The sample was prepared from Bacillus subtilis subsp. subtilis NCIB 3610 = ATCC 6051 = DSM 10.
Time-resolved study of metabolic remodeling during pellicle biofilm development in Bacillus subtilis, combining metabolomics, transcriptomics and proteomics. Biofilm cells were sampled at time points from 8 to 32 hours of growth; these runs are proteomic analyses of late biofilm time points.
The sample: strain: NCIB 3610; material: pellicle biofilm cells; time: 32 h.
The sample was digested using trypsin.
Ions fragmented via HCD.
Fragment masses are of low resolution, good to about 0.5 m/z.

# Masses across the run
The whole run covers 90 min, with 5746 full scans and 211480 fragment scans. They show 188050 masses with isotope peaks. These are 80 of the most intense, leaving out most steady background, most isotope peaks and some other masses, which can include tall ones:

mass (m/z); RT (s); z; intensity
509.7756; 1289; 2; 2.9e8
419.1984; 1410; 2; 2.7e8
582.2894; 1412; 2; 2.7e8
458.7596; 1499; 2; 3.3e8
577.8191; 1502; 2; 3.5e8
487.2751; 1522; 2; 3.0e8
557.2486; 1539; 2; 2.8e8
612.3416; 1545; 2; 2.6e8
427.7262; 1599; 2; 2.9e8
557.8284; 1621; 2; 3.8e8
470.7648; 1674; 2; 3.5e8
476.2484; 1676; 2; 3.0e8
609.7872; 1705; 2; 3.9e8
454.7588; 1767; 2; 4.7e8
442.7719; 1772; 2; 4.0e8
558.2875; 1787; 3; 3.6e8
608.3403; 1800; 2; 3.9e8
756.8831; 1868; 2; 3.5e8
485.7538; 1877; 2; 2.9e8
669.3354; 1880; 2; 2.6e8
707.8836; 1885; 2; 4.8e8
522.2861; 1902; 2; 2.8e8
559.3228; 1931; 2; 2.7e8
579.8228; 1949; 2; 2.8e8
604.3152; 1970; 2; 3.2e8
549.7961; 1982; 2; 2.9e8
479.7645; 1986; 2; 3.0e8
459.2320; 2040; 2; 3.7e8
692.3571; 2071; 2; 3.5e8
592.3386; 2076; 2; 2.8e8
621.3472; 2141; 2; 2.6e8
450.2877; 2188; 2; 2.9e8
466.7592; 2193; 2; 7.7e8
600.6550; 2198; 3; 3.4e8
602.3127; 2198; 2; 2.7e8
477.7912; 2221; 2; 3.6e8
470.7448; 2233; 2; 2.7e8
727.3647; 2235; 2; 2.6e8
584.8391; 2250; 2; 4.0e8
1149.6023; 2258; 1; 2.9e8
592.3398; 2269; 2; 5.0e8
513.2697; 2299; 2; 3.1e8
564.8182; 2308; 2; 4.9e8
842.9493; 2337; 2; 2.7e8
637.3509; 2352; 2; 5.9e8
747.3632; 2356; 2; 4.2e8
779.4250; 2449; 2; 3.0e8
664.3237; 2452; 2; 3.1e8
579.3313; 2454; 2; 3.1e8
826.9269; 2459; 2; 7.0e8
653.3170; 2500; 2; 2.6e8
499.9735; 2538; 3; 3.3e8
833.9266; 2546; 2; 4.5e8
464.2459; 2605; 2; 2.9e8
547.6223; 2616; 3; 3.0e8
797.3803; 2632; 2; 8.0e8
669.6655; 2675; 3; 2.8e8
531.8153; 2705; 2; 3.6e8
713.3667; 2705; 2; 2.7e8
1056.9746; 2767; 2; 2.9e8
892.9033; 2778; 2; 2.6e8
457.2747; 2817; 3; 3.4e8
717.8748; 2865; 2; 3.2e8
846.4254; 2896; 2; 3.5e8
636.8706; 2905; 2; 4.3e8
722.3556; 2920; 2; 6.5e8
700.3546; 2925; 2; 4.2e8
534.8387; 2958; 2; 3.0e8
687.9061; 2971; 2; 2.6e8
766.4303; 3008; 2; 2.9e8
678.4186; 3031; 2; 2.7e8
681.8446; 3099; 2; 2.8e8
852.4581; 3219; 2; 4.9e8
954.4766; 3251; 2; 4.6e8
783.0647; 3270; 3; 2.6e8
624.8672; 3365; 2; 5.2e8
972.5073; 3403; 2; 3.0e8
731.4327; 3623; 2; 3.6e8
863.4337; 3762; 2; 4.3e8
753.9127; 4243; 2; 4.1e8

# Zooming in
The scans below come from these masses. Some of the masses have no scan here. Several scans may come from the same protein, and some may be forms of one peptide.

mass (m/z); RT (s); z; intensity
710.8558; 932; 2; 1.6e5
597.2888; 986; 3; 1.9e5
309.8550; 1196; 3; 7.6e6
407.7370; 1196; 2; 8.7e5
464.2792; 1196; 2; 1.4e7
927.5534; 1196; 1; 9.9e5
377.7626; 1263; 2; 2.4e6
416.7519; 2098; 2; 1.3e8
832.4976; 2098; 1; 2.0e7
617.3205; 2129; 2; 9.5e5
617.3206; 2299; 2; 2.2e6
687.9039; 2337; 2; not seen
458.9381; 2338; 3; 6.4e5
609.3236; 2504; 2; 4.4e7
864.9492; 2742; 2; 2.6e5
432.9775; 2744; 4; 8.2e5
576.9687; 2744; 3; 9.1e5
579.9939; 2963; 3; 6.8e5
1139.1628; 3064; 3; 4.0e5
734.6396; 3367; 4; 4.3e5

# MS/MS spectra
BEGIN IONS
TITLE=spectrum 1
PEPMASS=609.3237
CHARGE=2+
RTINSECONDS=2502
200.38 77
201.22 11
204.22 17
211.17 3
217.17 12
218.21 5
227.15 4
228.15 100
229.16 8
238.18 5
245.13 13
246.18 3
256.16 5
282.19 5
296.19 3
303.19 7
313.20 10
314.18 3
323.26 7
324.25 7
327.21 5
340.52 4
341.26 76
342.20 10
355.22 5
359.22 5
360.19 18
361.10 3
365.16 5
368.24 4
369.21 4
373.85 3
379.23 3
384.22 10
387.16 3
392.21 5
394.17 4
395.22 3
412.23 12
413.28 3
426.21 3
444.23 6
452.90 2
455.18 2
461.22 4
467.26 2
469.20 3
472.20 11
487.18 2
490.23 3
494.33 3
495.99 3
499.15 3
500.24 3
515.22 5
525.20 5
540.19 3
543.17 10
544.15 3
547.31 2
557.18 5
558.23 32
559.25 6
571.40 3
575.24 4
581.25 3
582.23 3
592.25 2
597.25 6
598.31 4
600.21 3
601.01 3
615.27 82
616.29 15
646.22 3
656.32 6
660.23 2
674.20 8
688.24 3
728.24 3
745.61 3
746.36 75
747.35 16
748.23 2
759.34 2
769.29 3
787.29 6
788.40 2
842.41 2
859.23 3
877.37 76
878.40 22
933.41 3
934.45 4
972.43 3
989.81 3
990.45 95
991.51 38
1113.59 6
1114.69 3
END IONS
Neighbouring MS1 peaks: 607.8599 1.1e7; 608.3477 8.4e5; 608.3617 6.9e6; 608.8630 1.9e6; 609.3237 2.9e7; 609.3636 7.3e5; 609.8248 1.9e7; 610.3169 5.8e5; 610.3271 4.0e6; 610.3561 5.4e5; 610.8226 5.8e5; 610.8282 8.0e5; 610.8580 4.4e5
Fragment matches:
| m/z | ion |
|---|---|
| 204.22 | y2 +GK |
| 303.19 | y3 +V |
| 360.19 | y4 +G |
| 461.22 | y5 +T |
| 558.23 | y6 +P |
| 615.27 | y7 +G |
| 746.36 | y8 +M |
| 877.37 | y9 +M |
| 990.45 | y10 +L |
| 228.15 | b2 +NI |
| 341.26 | b3 +L |
| 472.20 | b4 +M |
| 660.23 | b6 +MG |
| 597.25 | y7-H2O |
| 972.43 | y10-H2O |
| 543.17 | y11-H2O^2+ |
| 323.26 | b3-H2O |
| 455.18 | b4-NH3 |
| 313.20 | a3 |
| 575.24 | a5 |
| 361.10 | y4 M+1 |
| 559.25 | y6 M+1 |
| 616.29 | y7 M+1 |
| 747.35 | y8 M+1 |
| 878.40 | y9 M+1 |
| 991.51 | y10 M+1 |
Putative IDs: {"NILMMGPTGVGK": "very strong, 99%"}
Protein: ATP-dependent protease ATPase subunit ClpY (clpY, P39778)

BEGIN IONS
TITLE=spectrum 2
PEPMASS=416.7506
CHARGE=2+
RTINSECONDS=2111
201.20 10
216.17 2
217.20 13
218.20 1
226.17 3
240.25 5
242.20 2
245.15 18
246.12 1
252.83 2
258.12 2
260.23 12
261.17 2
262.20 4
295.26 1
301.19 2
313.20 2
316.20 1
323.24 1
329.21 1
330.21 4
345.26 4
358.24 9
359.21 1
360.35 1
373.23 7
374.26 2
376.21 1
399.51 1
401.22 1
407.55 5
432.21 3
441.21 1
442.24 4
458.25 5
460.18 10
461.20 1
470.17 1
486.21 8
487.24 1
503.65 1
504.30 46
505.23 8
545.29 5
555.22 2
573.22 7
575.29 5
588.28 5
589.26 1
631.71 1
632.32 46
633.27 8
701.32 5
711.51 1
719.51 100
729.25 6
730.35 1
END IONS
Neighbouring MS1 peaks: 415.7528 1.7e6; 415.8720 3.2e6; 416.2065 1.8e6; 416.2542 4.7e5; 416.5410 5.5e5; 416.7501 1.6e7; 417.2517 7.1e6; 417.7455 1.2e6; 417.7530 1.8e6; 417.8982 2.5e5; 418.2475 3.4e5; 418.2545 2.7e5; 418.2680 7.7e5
Fragment matches:
| m/z | ion |
|---|---|
| 260.23 | y2 +IK |
| 504.30 | y4 +PF |
| 575.29 | y5 +A |
| 632.32 | y6 +G |
| 719.51 | y7 +S |
| 201.20 | b2 +LS |
| 258.12 | b3 +G |
| 573.22 | b6 +APF |
| 242.20 | y2-H2O |
| 701.32 | y7-H2O |
| 240.25 | b3-H2O |
| 545.29 | a6 |
| 505.23 | y4 M+1 |
| 633.27 | y6 M+1 |
Putative IDs: {"LSGAPFIK": "very strong, 99%"}
Protein: ATP-dependent protease ATPase subunit ClpY (clpY, P39778)

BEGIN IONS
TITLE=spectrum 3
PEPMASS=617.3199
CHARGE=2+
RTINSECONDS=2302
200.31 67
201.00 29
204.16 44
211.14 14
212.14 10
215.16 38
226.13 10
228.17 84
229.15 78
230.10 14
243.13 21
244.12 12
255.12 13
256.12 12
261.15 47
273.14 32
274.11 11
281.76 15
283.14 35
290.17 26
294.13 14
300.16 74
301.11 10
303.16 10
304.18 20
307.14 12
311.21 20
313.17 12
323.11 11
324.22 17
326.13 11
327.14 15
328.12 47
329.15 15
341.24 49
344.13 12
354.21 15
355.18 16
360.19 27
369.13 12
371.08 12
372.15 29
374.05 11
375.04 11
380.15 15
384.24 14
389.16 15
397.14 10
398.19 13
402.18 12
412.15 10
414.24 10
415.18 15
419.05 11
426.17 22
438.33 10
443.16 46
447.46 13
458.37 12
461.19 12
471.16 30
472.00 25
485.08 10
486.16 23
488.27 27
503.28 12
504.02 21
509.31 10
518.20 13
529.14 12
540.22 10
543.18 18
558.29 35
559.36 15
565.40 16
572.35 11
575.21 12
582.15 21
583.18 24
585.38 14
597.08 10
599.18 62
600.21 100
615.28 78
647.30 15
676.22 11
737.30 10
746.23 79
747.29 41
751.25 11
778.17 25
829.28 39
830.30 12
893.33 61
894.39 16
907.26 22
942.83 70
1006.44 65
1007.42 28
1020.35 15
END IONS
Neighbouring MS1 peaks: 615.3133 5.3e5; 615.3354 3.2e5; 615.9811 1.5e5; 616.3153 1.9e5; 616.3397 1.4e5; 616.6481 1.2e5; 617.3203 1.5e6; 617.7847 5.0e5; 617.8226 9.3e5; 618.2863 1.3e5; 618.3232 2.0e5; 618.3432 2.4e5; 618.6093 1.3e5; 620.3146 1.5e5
Against scan 1, this peptide measures about 15.99 Da heavier. The peaks in common include scan 1's b3, y2, y3, y4, y5, y6, y7 and y8. Shifted by that mass: that scan's b4 to 488.27, b6 to 676.22, y9 to 893.33, y10 to 1006.44.
Fragment matches:
| m/z | ion |
|---|---|
| 204.16 | y2 +GK |
| 303.16 | y3 +V |
| 360.19 | y4 +G |
| 461.19 | y5 +T |
| 558.29 | y6 +P |
| 615.28 | y7 +G |
| 746.23 | y8 +M |
| 893.33 | y9 +M(ox) |
| 1006.44 | y10 +L |
| 228.17 | b2 +NI |
| 341.24 | b3 +L |
| 488.27 | b4 +M(ox) |
| 676.22 | b6 +MG |
| 211.14 | b2-NH3 |
| 323.11 | b3-H2O |
| 324.22 | b3-NH3 |
| 471.16 | b4-NH3 |
| 313.17 | a3 |
| 559.36 | y6 M+1 |
| 747.29 | y8 M+1 |
| 894.39 | y9 M+1 |
| 1007.42 | y10 M+1 |
Putative IDs: {"NILM(ox)MGPTGVGK": "very strong, 98%"}
Protein: ATP-dependent protease ATPase subunit ClpY (clpY, P39778)

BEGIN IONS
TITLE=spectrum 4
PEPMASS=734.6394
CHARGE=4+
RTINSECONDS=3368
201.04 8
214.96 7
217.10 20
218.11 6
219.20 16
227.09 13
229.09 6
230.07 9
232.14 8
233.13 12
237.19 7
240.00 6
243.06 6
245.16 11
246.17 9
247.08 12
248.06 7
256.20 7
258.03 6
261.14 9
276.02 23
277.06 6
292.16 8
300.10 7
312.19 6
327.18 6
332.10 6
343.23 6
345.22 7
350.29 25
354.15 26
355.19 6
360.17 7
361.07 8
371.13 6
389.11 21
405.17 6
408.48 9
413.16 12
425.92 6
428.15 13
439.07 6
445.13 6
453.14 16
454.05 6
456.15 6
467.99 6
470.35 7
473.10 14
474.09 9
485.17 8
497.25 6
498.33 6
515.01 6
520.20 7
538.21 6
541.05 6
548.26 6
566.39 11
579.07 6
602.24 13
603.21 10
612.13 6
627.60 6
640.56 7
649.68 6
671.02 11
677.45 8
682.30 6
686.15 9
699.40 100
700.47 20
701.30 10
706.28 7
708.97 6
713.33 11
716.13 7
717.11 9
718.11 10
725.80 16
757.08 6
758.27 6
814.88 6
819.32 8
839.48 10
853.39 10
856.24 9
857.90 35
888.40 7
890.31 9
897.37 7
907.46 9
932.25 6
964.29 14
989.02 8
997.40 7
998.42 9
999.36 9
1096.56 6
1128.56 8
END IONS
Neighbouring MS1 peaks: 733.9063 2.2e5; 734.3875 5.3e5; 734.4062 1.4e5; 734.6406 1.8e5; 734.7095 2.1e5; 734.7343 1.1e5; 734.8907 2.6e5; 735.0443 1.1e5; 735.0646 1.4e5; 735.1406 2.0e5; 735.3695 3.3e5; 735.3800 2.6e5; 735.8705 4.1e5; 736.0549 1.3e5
Fragment matches:
| m/z | ion |
|---|---|
| 232.14 | y2 +GR |
| 360.17 | y3 +Q |
| 602.24 | y5 +EL |
| 699.40 | y6 +P |
| 350.29 | y6^2+ |
| 217.10 | b2 +TD |
| 354.15 | b3 +H |
| 453.14 | b4 +V |
| 227.09 | b4^2+ |
| 566.39 | b5 +L |
| 713.33 | b6 +F |
| 1096.56 | b11 |
| 856.24 | b16^2+ |
| 548.26 | b5-H2O |
| 355.19 | b3 M+1 |
| 454.05 | b4 M+1 |
| 700.47 | y6 M+1 |
Putative IDs: {"TDHVLFIAAGAFHMAKPSDLIPELQGR isolated at M+1": "very strong, 99%"}
Protein: ATP-dependent protease ATPase subunit ClpY (clpY, P39778)

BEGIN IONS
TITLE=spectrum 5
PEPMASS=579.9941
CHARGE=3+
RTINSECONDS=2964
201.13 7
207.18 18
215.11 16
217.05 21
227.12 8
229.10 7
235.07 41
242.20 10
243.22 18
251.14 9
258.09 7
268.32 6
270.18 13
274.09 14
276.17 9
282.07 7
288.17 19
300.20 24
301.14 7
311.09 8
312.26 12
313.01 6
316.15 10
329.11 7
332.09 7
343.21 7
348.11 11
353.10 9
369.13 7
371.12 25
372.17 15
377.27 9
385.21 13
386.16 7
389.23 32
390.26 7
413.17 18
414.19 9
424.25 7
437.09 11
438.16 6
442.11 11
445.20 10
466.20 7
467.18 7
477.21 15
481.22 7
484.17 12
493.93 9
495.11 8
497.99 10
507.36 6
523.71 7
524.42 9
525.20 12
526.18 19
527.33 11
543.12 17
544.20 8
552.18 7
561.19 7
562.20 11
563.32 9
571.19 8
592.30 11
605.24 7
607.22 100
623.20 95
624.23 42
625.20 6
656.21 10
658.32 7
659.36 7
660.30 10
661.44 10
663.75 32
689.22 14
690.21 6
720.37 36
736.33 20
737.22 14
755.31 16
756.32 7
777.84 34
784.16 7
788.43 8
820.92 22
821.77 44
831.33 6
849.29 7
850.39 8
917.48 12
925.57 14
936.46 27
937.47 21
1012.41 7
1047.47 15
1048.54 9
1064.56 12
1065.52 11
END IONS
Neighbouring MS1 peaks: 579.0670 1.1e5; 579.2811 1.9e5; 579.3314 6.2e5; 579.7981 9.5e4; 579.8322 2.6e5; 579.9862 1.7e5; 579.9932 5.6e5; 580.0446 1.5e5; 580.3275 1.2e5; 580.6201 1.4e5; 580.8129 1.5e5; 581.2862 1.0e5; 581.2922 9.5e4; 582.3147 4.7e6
Fragment matches:
| m/z | ion |
|---|---|
| 288.17 | y2 +IR |
| 385.21 | y3 +P |
| 493.93 | y8^2+ |
| 607.22 | y10^2+ +PE |
| 663.75 | y11^2+ +I |
| 720.37 | y12^2+ +L |
| 777.84 | y13^2+ +D |
| 820.92 | y14^2+ +S |
| 300.20 | b3 +PSD |
| 413.17 | b4 +L |
| 526.18 | b5 +I |
| 623.20 | b6 +P |
| 270.18 | y2-H2O |
| 282.07 | b3-H2O |
| 605.24 | b6-H2O |
| 624.23 | b6 M+1 |
Putative IDs: {"PSDLIPELQGRFPIR": "very strong, 99%"}
Protein: ATP-dependent protease ATPase subunit ClpY (clpY, P39778)

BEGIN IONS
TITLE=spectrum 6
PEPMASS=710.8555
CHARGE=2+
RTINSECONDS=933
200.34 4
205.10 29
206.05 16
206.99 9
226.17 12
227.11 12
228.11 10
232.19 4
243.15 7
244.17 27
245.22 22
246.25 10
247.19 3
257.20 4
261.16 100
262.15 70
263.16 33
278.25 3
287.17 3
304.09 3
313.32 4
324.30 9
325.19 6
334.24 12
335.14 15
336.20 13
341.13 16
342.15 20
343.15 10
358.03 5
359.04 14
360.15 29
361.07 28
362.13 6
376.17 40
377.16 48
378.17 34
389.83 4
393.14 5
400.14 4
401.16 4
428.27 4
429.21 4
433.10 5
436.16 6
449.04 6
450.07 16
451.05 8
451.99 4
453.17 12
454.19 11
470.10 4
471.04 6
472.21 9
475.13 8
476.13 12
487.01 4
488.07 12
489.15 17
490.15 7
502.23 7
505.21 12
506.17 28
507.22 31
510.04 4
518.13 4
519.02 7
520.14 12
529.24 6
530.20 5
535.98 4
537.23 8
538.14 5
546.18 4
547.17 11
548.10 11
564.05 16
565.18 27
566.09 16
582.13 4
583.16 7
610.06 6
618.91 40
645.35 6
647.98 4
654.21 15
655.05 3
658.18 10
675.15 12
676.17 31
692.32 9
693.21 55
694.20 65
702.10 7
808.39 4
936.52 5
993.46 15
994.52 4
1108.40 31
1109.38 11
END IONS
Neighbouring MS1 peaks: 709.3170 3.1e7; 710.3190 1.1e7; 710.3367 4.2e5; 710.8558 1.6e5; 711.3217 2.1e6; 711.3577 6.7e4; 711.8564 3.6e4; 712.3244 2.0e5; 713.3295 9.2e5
Fragment matches:
| m/z | ion |
|---|---|
| 476.13 | y4 |
| 547.17 | y5 +A |
| 808.39 | y8 +SSS |
| 936.52 | y10 +GA |
| 993.46 | y11 +G |
| 1108.40 | y12 +N(deam) |
| 618.91 | y13^2+ +K |
| 654.21 | y14^2+ +A |
| 313.32 | b3 +IAK |
| 428.27 | b4 +N(deam) |
| 244.17 | y2-H2O |
| 529.24 | y5-H2O |
| 400.14 | a4 |
| 994.52 | y11 M+1 |
| 1109.38 | y12 M+1 |
Putative IDs: {"IAKN(deam)GGASSSADVSR": "very strong, 99%"}
Protein: ATP-dependent protease ATPase subunit ClpY (clpY, P39778)

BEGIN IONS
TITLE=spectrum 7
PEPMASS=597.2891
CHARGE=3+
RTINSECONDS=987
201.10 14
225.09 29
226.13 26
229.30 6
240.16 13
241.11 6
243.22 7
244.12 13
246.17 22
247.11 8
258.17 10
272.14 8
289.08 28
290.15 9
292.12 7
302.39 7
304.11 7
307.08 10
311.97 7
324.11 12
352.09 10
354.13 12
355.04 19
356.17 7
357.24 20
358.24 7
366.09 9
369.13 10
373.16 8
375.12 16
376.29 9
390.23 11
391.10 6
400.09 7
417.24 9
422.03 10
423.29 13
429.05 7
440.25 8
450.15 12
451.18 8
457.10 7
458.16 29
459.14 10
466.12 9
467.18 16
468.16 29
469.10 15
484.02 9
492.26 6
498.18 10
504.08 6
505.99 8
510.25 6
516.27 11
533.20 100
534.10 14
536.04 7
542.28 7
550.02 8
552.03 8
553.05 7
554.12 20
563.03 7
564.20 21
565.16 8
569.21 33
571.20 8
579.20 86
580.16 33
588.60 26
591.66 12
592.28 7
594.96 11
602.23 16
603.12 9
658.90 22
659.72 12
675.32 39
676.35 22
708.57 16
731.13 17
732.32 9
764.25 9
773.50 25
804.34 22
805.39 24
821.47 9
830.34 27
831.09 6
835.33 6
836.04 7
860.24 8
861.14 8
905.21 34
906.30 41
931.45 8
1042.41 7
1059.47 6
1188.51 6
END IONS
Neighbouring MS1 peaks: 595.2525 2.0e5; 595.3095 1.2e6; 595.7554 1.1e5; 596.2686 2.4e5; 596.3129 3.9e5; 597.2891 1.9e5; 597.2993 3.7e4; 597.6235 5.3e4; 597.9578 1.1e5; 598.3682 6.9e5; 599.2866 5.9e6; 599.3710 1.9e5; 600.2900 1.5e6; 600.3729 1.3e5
Fragment matches:
| m/z | ion |
|---|---|
| 417.24 | y3 +NKR |
| 860.24 | y7 |
| 931.45 | y8 +A |
| 658.90 | y11^2+ +KEQ |
| 708.57 | y12^2+ +V |
| 375.12 | b3 +MNE |
| 400.09 | y3-NH3 |
| 366.09 | b6^2+ or y6^2+ |
| 466.12 | y8^2+ or b8^2+ |
| 594.96 | y10^2+ or b10^2+ |
| 602.23 | y5 or b5 |
| 731.13 | y6 or b6 |
Putative IDs: {"MNEVKEQAEENANKR": "very strong, 99%"}
Protein: ATP-dependent protease ATPase subunit ClpY (clpY, P39778)

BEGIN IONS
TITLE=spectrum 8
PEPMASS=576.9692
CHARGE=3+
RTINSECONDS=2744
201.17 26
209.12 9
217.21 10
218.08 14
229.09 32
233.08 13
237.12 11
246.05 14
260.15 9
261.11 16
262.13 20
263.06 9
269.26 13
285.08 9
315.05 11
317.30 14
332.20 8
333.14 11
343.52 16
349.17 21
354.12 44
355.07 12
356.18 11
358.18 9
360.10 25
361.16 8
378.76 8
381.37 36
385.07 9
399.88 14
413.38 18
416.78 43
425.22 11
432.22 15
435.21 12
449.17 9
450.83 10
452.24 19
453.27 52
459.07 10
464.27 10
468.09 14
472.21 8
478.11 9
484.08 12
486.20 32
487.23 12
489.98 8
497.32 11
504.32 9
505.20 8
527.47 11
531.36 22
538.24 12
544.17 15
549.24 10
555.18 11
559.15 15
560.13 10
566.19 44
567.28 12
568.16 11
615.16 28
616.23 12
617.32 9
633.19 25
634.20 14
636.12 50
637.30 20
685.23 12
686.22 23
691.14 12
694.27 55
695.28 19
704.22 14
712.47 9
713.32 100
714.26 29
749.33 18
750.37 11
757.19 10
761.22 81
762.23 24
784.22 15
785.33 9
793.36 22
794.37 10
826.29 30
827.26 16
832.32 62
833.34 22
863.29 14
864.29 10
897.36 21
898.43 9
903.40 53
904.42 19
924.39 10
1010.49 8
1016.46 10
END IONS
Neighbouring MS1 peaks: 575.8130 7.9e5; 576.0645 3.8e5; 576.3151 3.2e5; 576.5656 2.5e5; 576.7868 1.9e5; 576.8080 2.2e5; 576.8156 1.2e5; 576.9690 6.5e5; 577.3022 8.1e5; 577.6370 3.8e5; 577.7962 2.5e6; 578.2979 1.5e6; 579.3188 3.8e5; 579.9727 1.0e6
Fragment matches:
| m/z | ion |
|---|---|
| 218.08 | y2 +AK |
| 349.17 | y3 +M |
| 486.20 | y4 +H |
| 633.19 | y5 +F |
| 704.22 | y6 +A |
| 761.22 | y7 +G |
| 381.37 | y7^2+ |
| 832.32 | y8 +A |
| 416.78 | y8^2+ |
| 903.40 | y9 +A |
| 452.24 | y9^2+ |
| 1016.46 | y10 +I |
| 354.12 | b3 +TDH |
| 453.27 | b4 +V |
| 566.19 | b5 +L |
| 713.32 | b6 +F |
| 826.29 | b7 +I |
| 897.36 | b8 +A |
| 449.17 | b8^2+ |
| 355.07 | b3 M+1 |
| 487.23 | y4 M+1 |
| 567.28 | b5 M+1 |
| 714.26 | b6 M+1 |
| 762.23 | y7 M+1 |
| 827.26 | b7 M+1 |
| 833.34 | y8 M+1 |
| 898.43 | b8 M+1 |
| 904.42 | y9 M+1 |
Putative IDs: {"TDHVLFIAAGAFHMAK": "very strong, 99%"}
Protein: ATP-dependent protease ATPase subunit ClpY (clpY, P39778)

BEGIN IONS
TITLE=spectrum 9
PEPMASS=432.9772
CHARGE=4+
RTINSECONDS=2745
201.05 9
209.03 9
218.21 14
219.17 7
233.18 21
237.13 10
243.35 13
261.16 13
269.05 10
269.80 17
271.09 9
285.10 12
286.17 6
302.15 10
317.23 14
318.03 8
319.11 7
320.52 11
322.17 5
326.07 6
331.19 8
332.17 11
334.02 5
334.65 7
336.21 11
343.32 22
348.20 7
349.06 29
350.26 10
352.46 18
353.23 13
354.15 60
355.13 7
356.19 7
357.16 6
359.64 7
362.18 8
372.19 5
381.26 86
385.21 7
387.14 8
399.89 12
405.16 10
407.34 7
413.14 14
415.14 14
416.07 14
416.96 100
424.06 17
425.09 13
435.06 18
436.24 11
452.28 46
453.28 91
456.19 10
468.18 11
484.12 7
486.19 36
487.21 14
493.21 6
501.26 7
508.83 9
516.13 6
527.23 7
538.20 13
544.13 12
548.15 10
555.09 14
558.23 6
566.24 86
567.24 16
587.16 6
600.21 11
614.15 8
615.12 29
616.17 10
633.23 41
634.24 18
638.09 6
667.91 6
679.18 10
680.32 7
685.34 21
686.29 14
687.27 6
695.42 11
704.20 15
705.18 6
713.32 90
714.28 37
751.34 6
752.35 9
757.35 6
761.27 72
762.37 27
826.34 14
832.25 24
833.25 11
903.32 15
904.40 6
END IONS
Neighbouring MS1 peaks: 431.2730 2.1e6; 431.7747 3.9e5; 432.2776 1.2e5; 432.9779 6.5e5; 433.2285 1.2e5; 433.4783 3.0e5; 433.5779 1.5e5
The same neutral mass as scan 8, at another charge and at about the same time. Recurring here: scan 8's y5, y6, y7, y7^2+, y8, y8^2+, y9 and y9^2+.
Fragment matches:
| m/z | ion |
|---|---|
| 218.21 | y2 +AK |
| 349.06 | y3 +M |
| 486.19 | y4 +H |
| 633.23 | y5 +F |
| 704.20 | y6 +A |
| 761.27 | y7 +G |
| 381.26 | y7^2+ |
| 832.25 | y8 +A |
| 416.96 | y8^2+ |
| 903.32 | y9 +A |
| 452.28 | y9^2+ |
| 508.83 | y10^2+ +I |
| 354.15 | b3 +TDH |
| 453.28 | b4 +V |
| 566.24 | b5 +L |
| 713.32 | b6 +F |
| 826.34 | b7 +I |
| 468.18 | y4-H2O |
| 326.07 | a3 |
| 355.13 | b3 M+1 |
| 487.21 | y4 M+1 |
| 567.24 | b5 M+1 |
| 634.24 | y5 M+1 |
| 705.18 | y6 M+1 |
| 714.28 | b6 M+1 |
| 762.37 | y7 M+1 |
| 833.25 | y8 M+1 |
| 904.40 | y9 M+1 |
Putative IDs: {"TDHVLFIAAGAFHMAK": "very strong, 99%"}
Protein: ATP-dependent protease ATPase subunit ClpY (clpY, P39778)

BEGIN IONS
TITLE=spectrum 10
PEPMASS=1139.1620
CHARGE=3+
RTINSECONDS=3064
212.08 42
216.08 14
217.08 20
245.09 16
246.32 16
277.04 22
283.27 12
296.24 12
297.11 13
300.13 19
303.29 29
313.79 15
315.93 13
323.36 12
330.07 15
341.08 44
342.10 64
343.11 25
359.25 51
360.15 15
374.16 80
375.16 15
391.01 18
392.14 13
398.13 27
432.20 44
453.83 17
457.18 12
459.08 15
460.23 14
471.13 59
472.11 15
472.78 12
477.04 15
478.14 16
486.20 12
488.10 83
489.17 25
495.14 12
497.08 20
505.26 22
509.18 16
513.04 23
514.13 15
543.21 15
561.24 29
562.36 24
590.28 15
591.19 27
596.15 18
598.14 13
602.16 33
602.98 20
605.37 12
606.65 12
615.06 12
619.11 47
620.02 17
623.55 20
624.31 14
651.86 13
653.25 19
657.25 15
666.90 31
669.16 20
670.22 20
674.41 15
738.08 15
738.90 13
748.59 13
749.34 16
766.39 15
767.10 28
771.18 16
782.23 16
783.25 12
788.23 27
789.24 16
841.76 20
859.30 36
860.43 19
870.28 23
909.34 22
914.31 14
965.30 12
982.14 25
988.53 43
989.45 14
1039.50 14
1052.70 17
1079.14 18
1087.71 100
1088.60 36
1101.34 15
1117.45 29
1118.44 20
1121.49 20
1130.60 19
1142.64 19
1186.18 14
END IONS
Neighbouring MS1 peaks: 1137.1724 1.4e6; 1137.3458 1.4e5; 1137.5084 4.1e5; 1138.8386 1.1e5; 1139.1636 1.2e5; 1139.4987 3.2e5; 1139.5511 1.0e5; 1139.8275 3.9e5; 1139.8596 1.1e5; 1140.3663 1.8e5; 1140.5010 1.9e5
Fragment matches:
| m/z | ion |
|---|---|
| 303.29 | y2 +KR |
| 432.20 | y3 +E |
| 561.24 | y4 +E |
| 674.41 | y5 +I |
| 788.23 | y6 +N |
| 859.30 | y7 +A |
| 988.53 | y8 +E |
| 1117.45 | y9 +E |
| 666.90 | y11^2+ +SQ |
| 982.14 | y17^2+ |
| 1087.71 | y19^2+ +PN |
| 212.08 | b2 +NP |
| 359.25 | b3 +F |
| 488.10 | b4 +E |
| 619.11 | b5 +M |
| 766.39 | b6 +F |
| 341.08 | b3-H2O |
| 342.10 | b3-NH3 |
| 471.13 | b4-NH3 |
| 602.16 | b5-NH3 |
| 360.15 | b3 M+1 |
| 472.11 | b4-NH3 M+1 |
| 489.17 | b4 M+1 |
| 620.02 | b5 M+1 |
| 789.24 | y6 M+1 |
| 860.43 | y7 M+1 |
| 989.45 | y8 M+1 |
| 1118.44 | y9 M+1 |
Putative IDs: {"NPFEMFFGGSQPNGEDEAESQEEANIEEKR": "very strong, 99%"}
Protein: ATP-dependent protease ATPase subunit ClpY (clpY, P39778)

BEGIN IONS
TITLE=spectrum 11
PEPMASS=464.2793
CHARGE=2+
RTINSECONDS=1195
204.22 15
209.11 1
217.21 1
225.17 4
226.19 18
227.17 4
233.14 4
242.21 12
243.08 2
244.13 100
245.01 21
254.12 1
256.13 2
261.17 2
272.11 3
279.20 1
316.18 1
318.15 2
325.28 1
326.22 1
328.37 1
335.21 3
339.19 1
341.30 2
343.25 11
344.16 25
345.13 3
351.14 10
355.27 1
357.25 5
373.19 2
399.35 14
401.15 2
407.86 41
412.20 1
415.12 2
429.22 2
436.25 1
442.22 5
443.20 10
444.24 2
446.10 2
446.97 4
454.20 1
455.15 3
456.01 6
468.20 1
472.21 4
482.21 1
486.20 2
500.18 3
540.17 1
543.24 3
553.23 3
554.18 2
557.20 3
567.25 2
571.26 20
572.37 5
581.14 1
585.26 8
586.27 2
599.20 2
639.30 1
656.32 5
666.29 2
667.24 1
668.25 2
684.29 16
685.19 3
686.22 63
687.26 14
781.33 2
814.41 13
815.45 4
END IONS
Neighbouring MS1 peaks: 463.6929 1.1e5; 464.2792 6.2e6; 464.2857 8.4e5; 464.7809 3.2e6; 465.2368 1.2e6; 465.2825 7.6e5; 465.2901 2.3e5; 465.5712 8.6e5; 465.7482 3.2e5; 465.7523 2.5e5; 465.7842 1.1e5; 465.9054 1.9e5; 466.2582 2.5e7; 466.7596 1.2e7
Fragment matches:
| m/z | ion |
|---|---|
| 244.13 | y2 +PK |
| 343.25 | y3 +V |
| 442.22 | y4 +V |
| 571.26 | y5 +E |
| 686.22 | y6 +D |
| 344.16 | y6^2+ |
| 814.41 | y7 +K |
| 407.86 | y7^2+ |
| 242.21 | b2 +LK |
| 357.25 | b3 +D |
| 486.20 | b4 +E |
| 585.26 | b5 +V |
| 684.29 | b6 +V |
| 226.19 | y2-H2O |
| 553.23 | y5-H2O |
| 225.17 | b2-NH3 |
| 666.29 | b6-H2O |
| 656.32 | a6 |
| 572.37 | y5 M+1 |
| 586.27 | b5 M+1 |
| 685.19 | b6 M+1 |
| 687.26 | y6 M+1 |
| 815.45 | y7 M+1 |
Putative IDs: {"LKDEVVPK": "very strong, 99%"}
Protein: ATP-dependent protease ATPase subunit ClpY (clpY, P39778)

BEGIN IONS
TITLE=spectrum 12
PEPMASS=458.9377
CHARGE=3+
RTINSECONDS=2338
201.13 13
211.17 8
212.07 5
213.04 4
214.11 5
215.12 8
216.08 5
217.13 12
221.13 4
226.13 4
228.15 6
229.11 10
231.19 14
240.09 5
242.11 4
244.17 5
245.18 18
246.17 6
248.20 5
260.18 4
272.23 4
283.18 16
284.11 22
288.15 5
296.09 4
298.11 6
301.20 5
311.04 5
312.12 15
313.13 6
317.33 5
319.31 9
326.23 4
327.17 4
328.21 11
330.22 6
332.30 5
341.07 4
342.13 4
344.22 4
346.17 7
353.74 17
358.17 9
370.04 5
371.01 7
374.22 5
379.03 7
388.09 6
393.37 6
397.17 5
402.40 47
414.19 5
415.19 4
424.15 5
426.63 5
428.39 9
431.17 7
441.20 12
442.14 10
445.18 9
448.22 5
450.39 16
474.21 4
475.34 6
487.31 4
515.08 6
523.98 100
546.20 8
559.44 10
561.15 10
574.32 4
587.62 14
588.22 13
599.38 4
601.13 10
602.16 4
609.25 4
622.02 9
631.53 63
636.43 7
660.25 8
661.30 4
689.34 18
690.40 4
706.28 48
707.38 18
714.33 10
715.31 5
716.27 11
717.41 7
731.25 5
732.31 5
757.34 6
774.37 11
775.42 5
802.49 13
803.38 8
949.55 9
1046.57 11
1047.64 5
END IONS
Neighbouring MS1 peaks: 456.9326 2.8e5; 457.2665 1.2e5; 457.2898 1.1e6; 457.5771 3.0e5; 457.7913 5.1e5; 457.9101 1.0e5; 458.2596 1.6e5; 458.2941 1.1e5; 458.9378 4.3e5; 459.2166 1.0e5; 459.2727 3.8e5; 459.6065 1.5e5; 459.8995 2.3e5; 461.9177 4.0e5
Relative to scan 2, the neutral mass is about 542.30 Da heavier. The peaks in common include scan 2's b2. Shifted by that mass: that scan's y2 to 802.49 (y7 here), y4 to 1046.57 (y9 here).
Fragment matches:
| m/z | ion |
|---|---|
| 248.20 | y2 +TK |
| 448.22 | y4 +EA |
| 561.15 | y5 +I |
| 689.34 | y6 +K |
| 802.49 | y7 +I |
| 949.55 | y8 +F |
| 475.34 | y8^2+ |
| 1046.57 | y9 +P |
| 523.98 | y9^2+ |
| 559.44 | y10^2+ +A |
| 588.22 | y11^2+ +G |
| 631.53 | y12^2+ +S |
| 201.13 | b2 +LS |
| 431.17 | y4-NH3 |
| 240.09 | b3-H2O |
| 690.40 | y6 M+1 |
| 803.38 | y7 M+1 |
| 1047.64 | y9 M+1 |
Putative IDs: {"LSGAPFIKIEATK": "very strong, 99%"}
Protein: ATP-dependent protease ATPase subunit ClpY (clpY, P39778)

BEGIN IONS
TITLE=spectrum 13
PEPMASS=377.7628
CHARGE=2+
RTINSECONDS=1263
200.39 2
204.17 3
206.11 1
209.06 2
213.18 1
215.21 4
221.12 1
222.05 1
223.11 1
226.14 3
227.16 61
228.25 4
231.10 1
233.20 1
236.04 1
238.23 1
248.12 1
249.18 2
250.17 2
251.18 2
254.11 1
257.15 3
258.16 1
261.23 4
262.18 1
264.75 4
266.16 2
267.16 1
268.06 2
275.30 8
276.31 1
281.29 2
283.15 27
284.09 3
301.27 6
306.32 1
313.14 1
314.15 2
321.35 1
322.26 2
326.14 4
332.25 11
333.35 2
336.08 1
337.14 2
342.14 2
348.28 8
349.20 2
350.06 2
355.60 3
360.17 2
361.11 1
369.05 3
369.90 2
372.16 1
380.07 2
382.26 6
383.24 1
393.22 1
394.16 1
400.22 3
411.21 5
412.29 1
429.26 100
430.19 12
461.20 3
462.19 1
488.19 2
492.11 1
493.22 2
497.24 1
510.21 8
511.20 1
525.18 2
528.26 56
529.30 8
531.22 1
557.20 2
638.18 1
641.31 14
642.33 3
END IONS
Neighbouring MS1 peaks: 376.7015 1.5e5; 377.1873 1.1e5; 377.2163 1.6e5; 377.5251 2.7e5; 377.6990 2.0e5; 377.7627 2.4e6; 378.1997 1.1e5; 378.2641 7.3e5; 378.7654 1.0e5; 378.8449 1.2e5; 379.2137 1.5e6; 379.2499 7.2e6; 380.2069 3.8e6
Fragment matches:
| m/z | ion |
|---|---|
| 275.30 | y2 +KK |
| 332.25 | y3 +G |
| 429.26 | y4 +P |
| 528.26 | y5 +V |
| 641.31 | y6 +L |
| 227.16 | b2 +LL |
| 326.14 | b3 +V |
| 257.15 | y2-H2O |
| 430.19 | y4 M+1 |
| 529.30 | y5 M+1 |
| 642.33 | y6 M+1 |
Putative IDs: {"LLVPGKK": "very strong, 99%"}
Protein: ATP-dependent protease ATPase subunit ClpY (clpY, P39778)

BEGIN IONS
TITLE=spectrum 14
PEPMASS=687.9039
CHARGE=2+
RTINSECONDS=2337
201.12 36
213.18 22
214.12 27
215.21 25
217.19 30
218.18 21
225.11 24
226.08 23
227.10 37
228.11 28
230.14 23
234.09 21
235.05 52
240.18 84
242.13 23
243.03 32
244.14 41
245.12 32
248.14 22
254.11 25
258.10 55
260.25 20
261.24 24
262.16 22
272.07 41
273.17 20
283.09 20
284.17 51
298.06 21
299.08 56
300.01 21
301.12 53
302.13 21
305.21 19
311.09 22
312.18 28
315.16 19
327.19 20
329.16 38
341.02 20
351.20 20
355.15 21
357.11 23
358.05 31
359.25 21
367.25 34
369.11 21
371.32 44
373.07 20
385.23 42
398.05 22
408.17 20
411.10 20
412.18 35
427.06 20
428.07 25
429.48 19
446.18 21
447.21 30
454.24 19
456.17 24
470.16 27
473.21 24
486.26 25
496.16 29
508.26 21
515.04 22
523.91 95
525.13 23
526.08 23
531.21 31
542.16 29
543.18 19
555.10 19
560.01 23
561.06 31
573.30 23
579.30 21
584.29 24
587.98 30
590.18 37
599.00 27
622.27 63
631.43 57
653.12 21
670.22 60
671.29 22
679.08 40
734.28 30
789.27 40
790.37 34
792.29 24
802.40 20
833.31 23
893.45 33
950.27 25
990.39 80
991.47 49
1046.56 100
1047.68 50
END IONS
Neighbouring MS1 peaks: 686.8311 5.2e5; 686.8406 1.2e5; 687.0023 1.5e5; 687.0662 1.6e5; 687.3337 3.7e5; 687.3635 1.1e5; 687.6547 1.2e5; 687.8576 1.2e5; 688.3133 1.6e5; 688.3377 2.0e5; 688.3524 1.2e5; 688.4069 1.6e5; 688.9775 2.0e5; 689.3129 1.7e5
Same neutral mass as scan 12, in a different charge state and at about the same time. Shared peaks include scan 12's b2, y2, y5, y7, y9, y9^2+, y11^2+ and y12^2+.
Fragment matches:
| m/z | ion |
|---|---|
| 248.14 | y2 +TK |
| 561.06 | y5 +IEA |
| 802.40 | y7 +IK |
| 1046.56 | y9 +PF |
| 523.91 | y9^2+ |
| 587.98 | y11^2+ +GA |
| 631.43 | y12^2+ +S |
| 201.12 | b2 +LS |
| 258.10 | b3 +G |
| 329.16 | b4 +A |
| 573.30 | b6 +PF |
| 240.18 | b3-H2O |
| 311.09 | b4-H2O |
| 408.17 | b5-H2O |
| 230.14 | a3 or y2-H2O |
| 679.08 | precursor-H2O^2+ |
| 1047.68 | y9 M+1 |
Putative IDs: {"LSGAPFIKIEATK": "strong, 90%"}
Protein: ATP-dependent protease ATPase subunit ClpY (clpY, P39778)

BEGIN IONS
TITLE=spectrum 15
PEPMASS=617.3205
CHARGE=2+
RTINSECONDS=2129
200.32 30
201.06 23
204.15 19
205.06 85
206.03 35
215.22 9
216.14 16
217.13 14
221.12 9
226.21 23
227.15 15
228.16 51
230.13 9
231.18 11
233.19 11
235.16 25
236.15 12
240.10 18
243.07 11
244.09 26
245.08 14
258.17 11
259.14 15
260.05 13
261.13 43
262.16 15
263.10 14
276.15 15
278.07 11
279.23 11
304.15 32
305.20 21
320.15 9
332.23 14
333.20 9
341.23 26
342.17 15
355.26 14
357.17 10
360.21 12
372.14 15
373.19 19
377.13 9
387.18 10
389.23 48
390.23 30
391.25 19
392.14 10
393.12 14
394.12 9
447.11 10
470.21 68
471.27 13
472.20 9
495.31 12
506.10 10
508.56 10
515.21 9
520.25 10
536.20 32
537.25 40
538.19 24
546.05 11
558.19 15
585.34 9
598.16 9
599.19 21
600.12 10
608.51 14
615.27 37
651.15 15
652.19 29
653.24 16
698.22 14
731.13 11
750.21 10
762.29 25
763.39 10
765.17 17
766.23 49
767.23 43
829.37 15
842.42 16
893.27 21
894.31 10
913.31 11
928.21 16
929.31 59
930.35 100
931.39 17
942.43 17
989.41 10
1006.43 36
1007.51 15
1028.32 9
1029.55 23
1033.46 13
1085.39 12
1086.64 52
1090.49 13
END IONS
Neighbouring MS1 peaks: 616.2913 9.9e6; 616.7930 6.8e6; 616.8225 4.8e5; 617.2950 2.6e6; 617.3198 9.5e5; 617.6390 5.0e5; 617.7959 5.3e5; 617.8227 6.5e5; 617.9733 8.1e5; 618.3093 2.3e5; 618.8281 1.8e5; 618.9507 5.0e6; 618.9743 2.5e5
The same precursor as scan 3, but 3 min earlier. A modification may sit on another residue here, which would move the fragments between the two sites. Recurring here: that scan's b2, b3, y2, y4, y6, y7, y9 and y10.
Fragment matches:
| m/z | ion |
|---|---|
| 204.15 | y2 +GK |
| 360.21 | y4 +GV |
| 558.19 | y6 +PT |
| 615.27 | y7 +G |
| 762.29 | y8 +M(ox) |
| 893.27 | y9 +M |
| 1006.43 | y10 +L |
| 228.16 | b2 +NI |
| 341.23 | b3 +L |
| 472.20 | b4 +M |
| 989.41 | y10-NH3 |
| 608.51 | precursor-H2O^2+ |
| 763.39 | y8 M+1 |
| 894.31 | y9 M+1 |
| 1007.51 | y10 M+1 |
Putative IDs: {"NILMM(ox)GPTGVGK": "strong, 85%"}
Protein: ATP-dependent protease ATPase subunit ClpY (clpY, P39778)

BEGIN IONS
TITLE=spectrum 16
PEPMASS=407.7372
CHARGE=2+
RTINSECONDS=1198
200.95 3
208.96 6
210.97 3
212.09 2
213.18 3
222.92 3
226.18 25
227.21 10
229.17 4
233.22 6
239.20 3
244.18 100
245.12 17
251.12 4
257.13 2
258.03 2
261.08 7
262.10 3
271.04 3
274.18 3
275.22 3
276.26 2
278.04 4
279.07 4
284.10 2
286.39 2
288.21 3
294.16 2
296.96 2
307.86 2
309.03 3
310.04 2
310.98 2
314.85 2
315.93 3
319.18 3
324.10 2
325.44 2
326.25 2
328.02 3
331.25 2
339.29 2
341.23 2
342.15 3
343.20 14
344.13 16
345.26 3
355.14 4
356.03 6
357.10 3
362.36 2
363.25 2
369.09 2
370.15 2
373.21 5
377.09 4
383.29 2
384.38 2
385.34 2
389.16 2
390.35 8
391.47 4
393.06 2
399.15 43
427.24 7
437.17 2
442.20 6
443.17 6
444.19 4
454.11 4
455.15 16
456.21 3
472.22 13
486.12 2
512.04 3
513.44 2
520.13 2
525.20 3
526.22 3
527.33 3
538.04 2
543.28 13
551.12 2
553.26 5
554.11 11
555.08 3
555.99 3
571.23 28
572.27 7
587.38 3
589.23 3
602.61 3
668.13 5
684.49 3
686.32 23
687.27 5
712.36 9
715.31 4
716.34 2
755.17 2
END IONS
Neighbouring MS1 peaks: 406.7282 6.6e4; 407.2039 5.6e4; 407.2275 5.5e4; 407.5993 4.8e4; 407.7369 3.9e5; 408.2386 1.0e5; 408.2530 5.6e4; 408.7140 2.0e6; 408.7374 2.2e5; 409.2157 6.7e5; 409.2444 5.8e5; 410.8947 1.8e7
Against scan 11, the neutral mass is about 113.08 Da lighter. The two peak together, so the shorter may have broken off the longer in the ion source. Recurring here: that scan's y3, y6 and y6^2+. Moved by the same mass: that scan's b4 to 373.21 (b3 here), b5 to 472.22 (b4 here).
Fragment matches:
| m/z | ion |
|---|---|
| 343.20 | y3 +VPK |
| 686.32 | y6 +DEV |
| 344.13 | y6^2+ |
| 373.21 | b3 +KDE |
| 472.22 | b4 +V |
| 355.14 | b3-H2O |
| 455.15 | b4-NH3 |
| 543.28 | a5 |
| 226.18 | y2-H2O or b2-H2O |
| 244.18 | y2 or b2 |
| 571.23 | b5 or y5 |
| 399.15 | precursor-H2O^2+ |
| 456.21 | b4-NH3 M+1 |
| 687.27 | y6 M+1 |
Putative IDs: {"KDEVVPK": "very strong, 98%"}
Protein: ATP-dependent protease ATPase subunit ClpY (clpY, P39778)

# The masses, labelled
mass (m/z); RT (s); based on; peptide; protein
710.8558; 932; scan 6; IAKN(deam)GGASSSADVSR; clpY
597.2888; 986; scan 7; MNEVKEQAEENANKR; clpY
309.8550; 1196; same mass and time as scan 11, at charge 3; LKDEVVPK; clpY
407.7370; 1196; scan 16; KDEVVPK; clpY
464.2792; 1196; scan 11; LKDEVVPK; clpY
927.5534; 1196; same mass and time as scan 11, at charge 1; LKDEVVPK; clpY
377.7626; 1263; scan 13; LLVPGKK; clpY
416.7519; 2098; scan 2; LSGAPFIK; clpY
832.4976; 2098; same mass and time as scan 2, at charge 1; LSGAPFIK; clpY
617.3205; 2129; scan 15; NILMM(ox)GPTGVGK; clpY
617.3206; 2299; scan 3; NILM(ox)MGPTGVGK; clpY
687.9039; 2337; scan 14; LSGAPFIKIEATK; clpY
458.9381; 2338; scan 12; LSGAPFIKIEATK; clpY
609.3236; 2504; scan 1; NILMMGPTGVGK; clpY
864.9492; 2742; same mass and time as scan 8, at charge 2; TDHVLFIAAGAFHMAK; clpY
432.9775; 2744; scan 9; TDHVLFIAAGAFHMAK; clpY
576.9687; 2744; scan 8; TDHVLFIAAGAFHMAK; clpY
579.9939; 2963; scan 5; PSDLIPELQGRFPIR; clpY
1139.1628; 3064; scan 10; NPFEMFFGGSQPNGEDEAESQEEANIEEKR; clpY
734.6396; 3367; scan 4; TDHVLFIAAGAFHMAKPSDLIPELQGR isolated at M+1; clpY

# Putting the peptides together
- Scans 1, 2, 3, 4, 5, 6, 7, 8, 9, 10, 11, 12, 13, 14, 15 and 16: 12 peptides of ATP-dependent protease ATPase subunit ClpY (clpY, P39778). These scans cover residues 46-65, 75-87, 118-132, 136-142, 149-178, 284-298 and 323-353 of its 467 residues.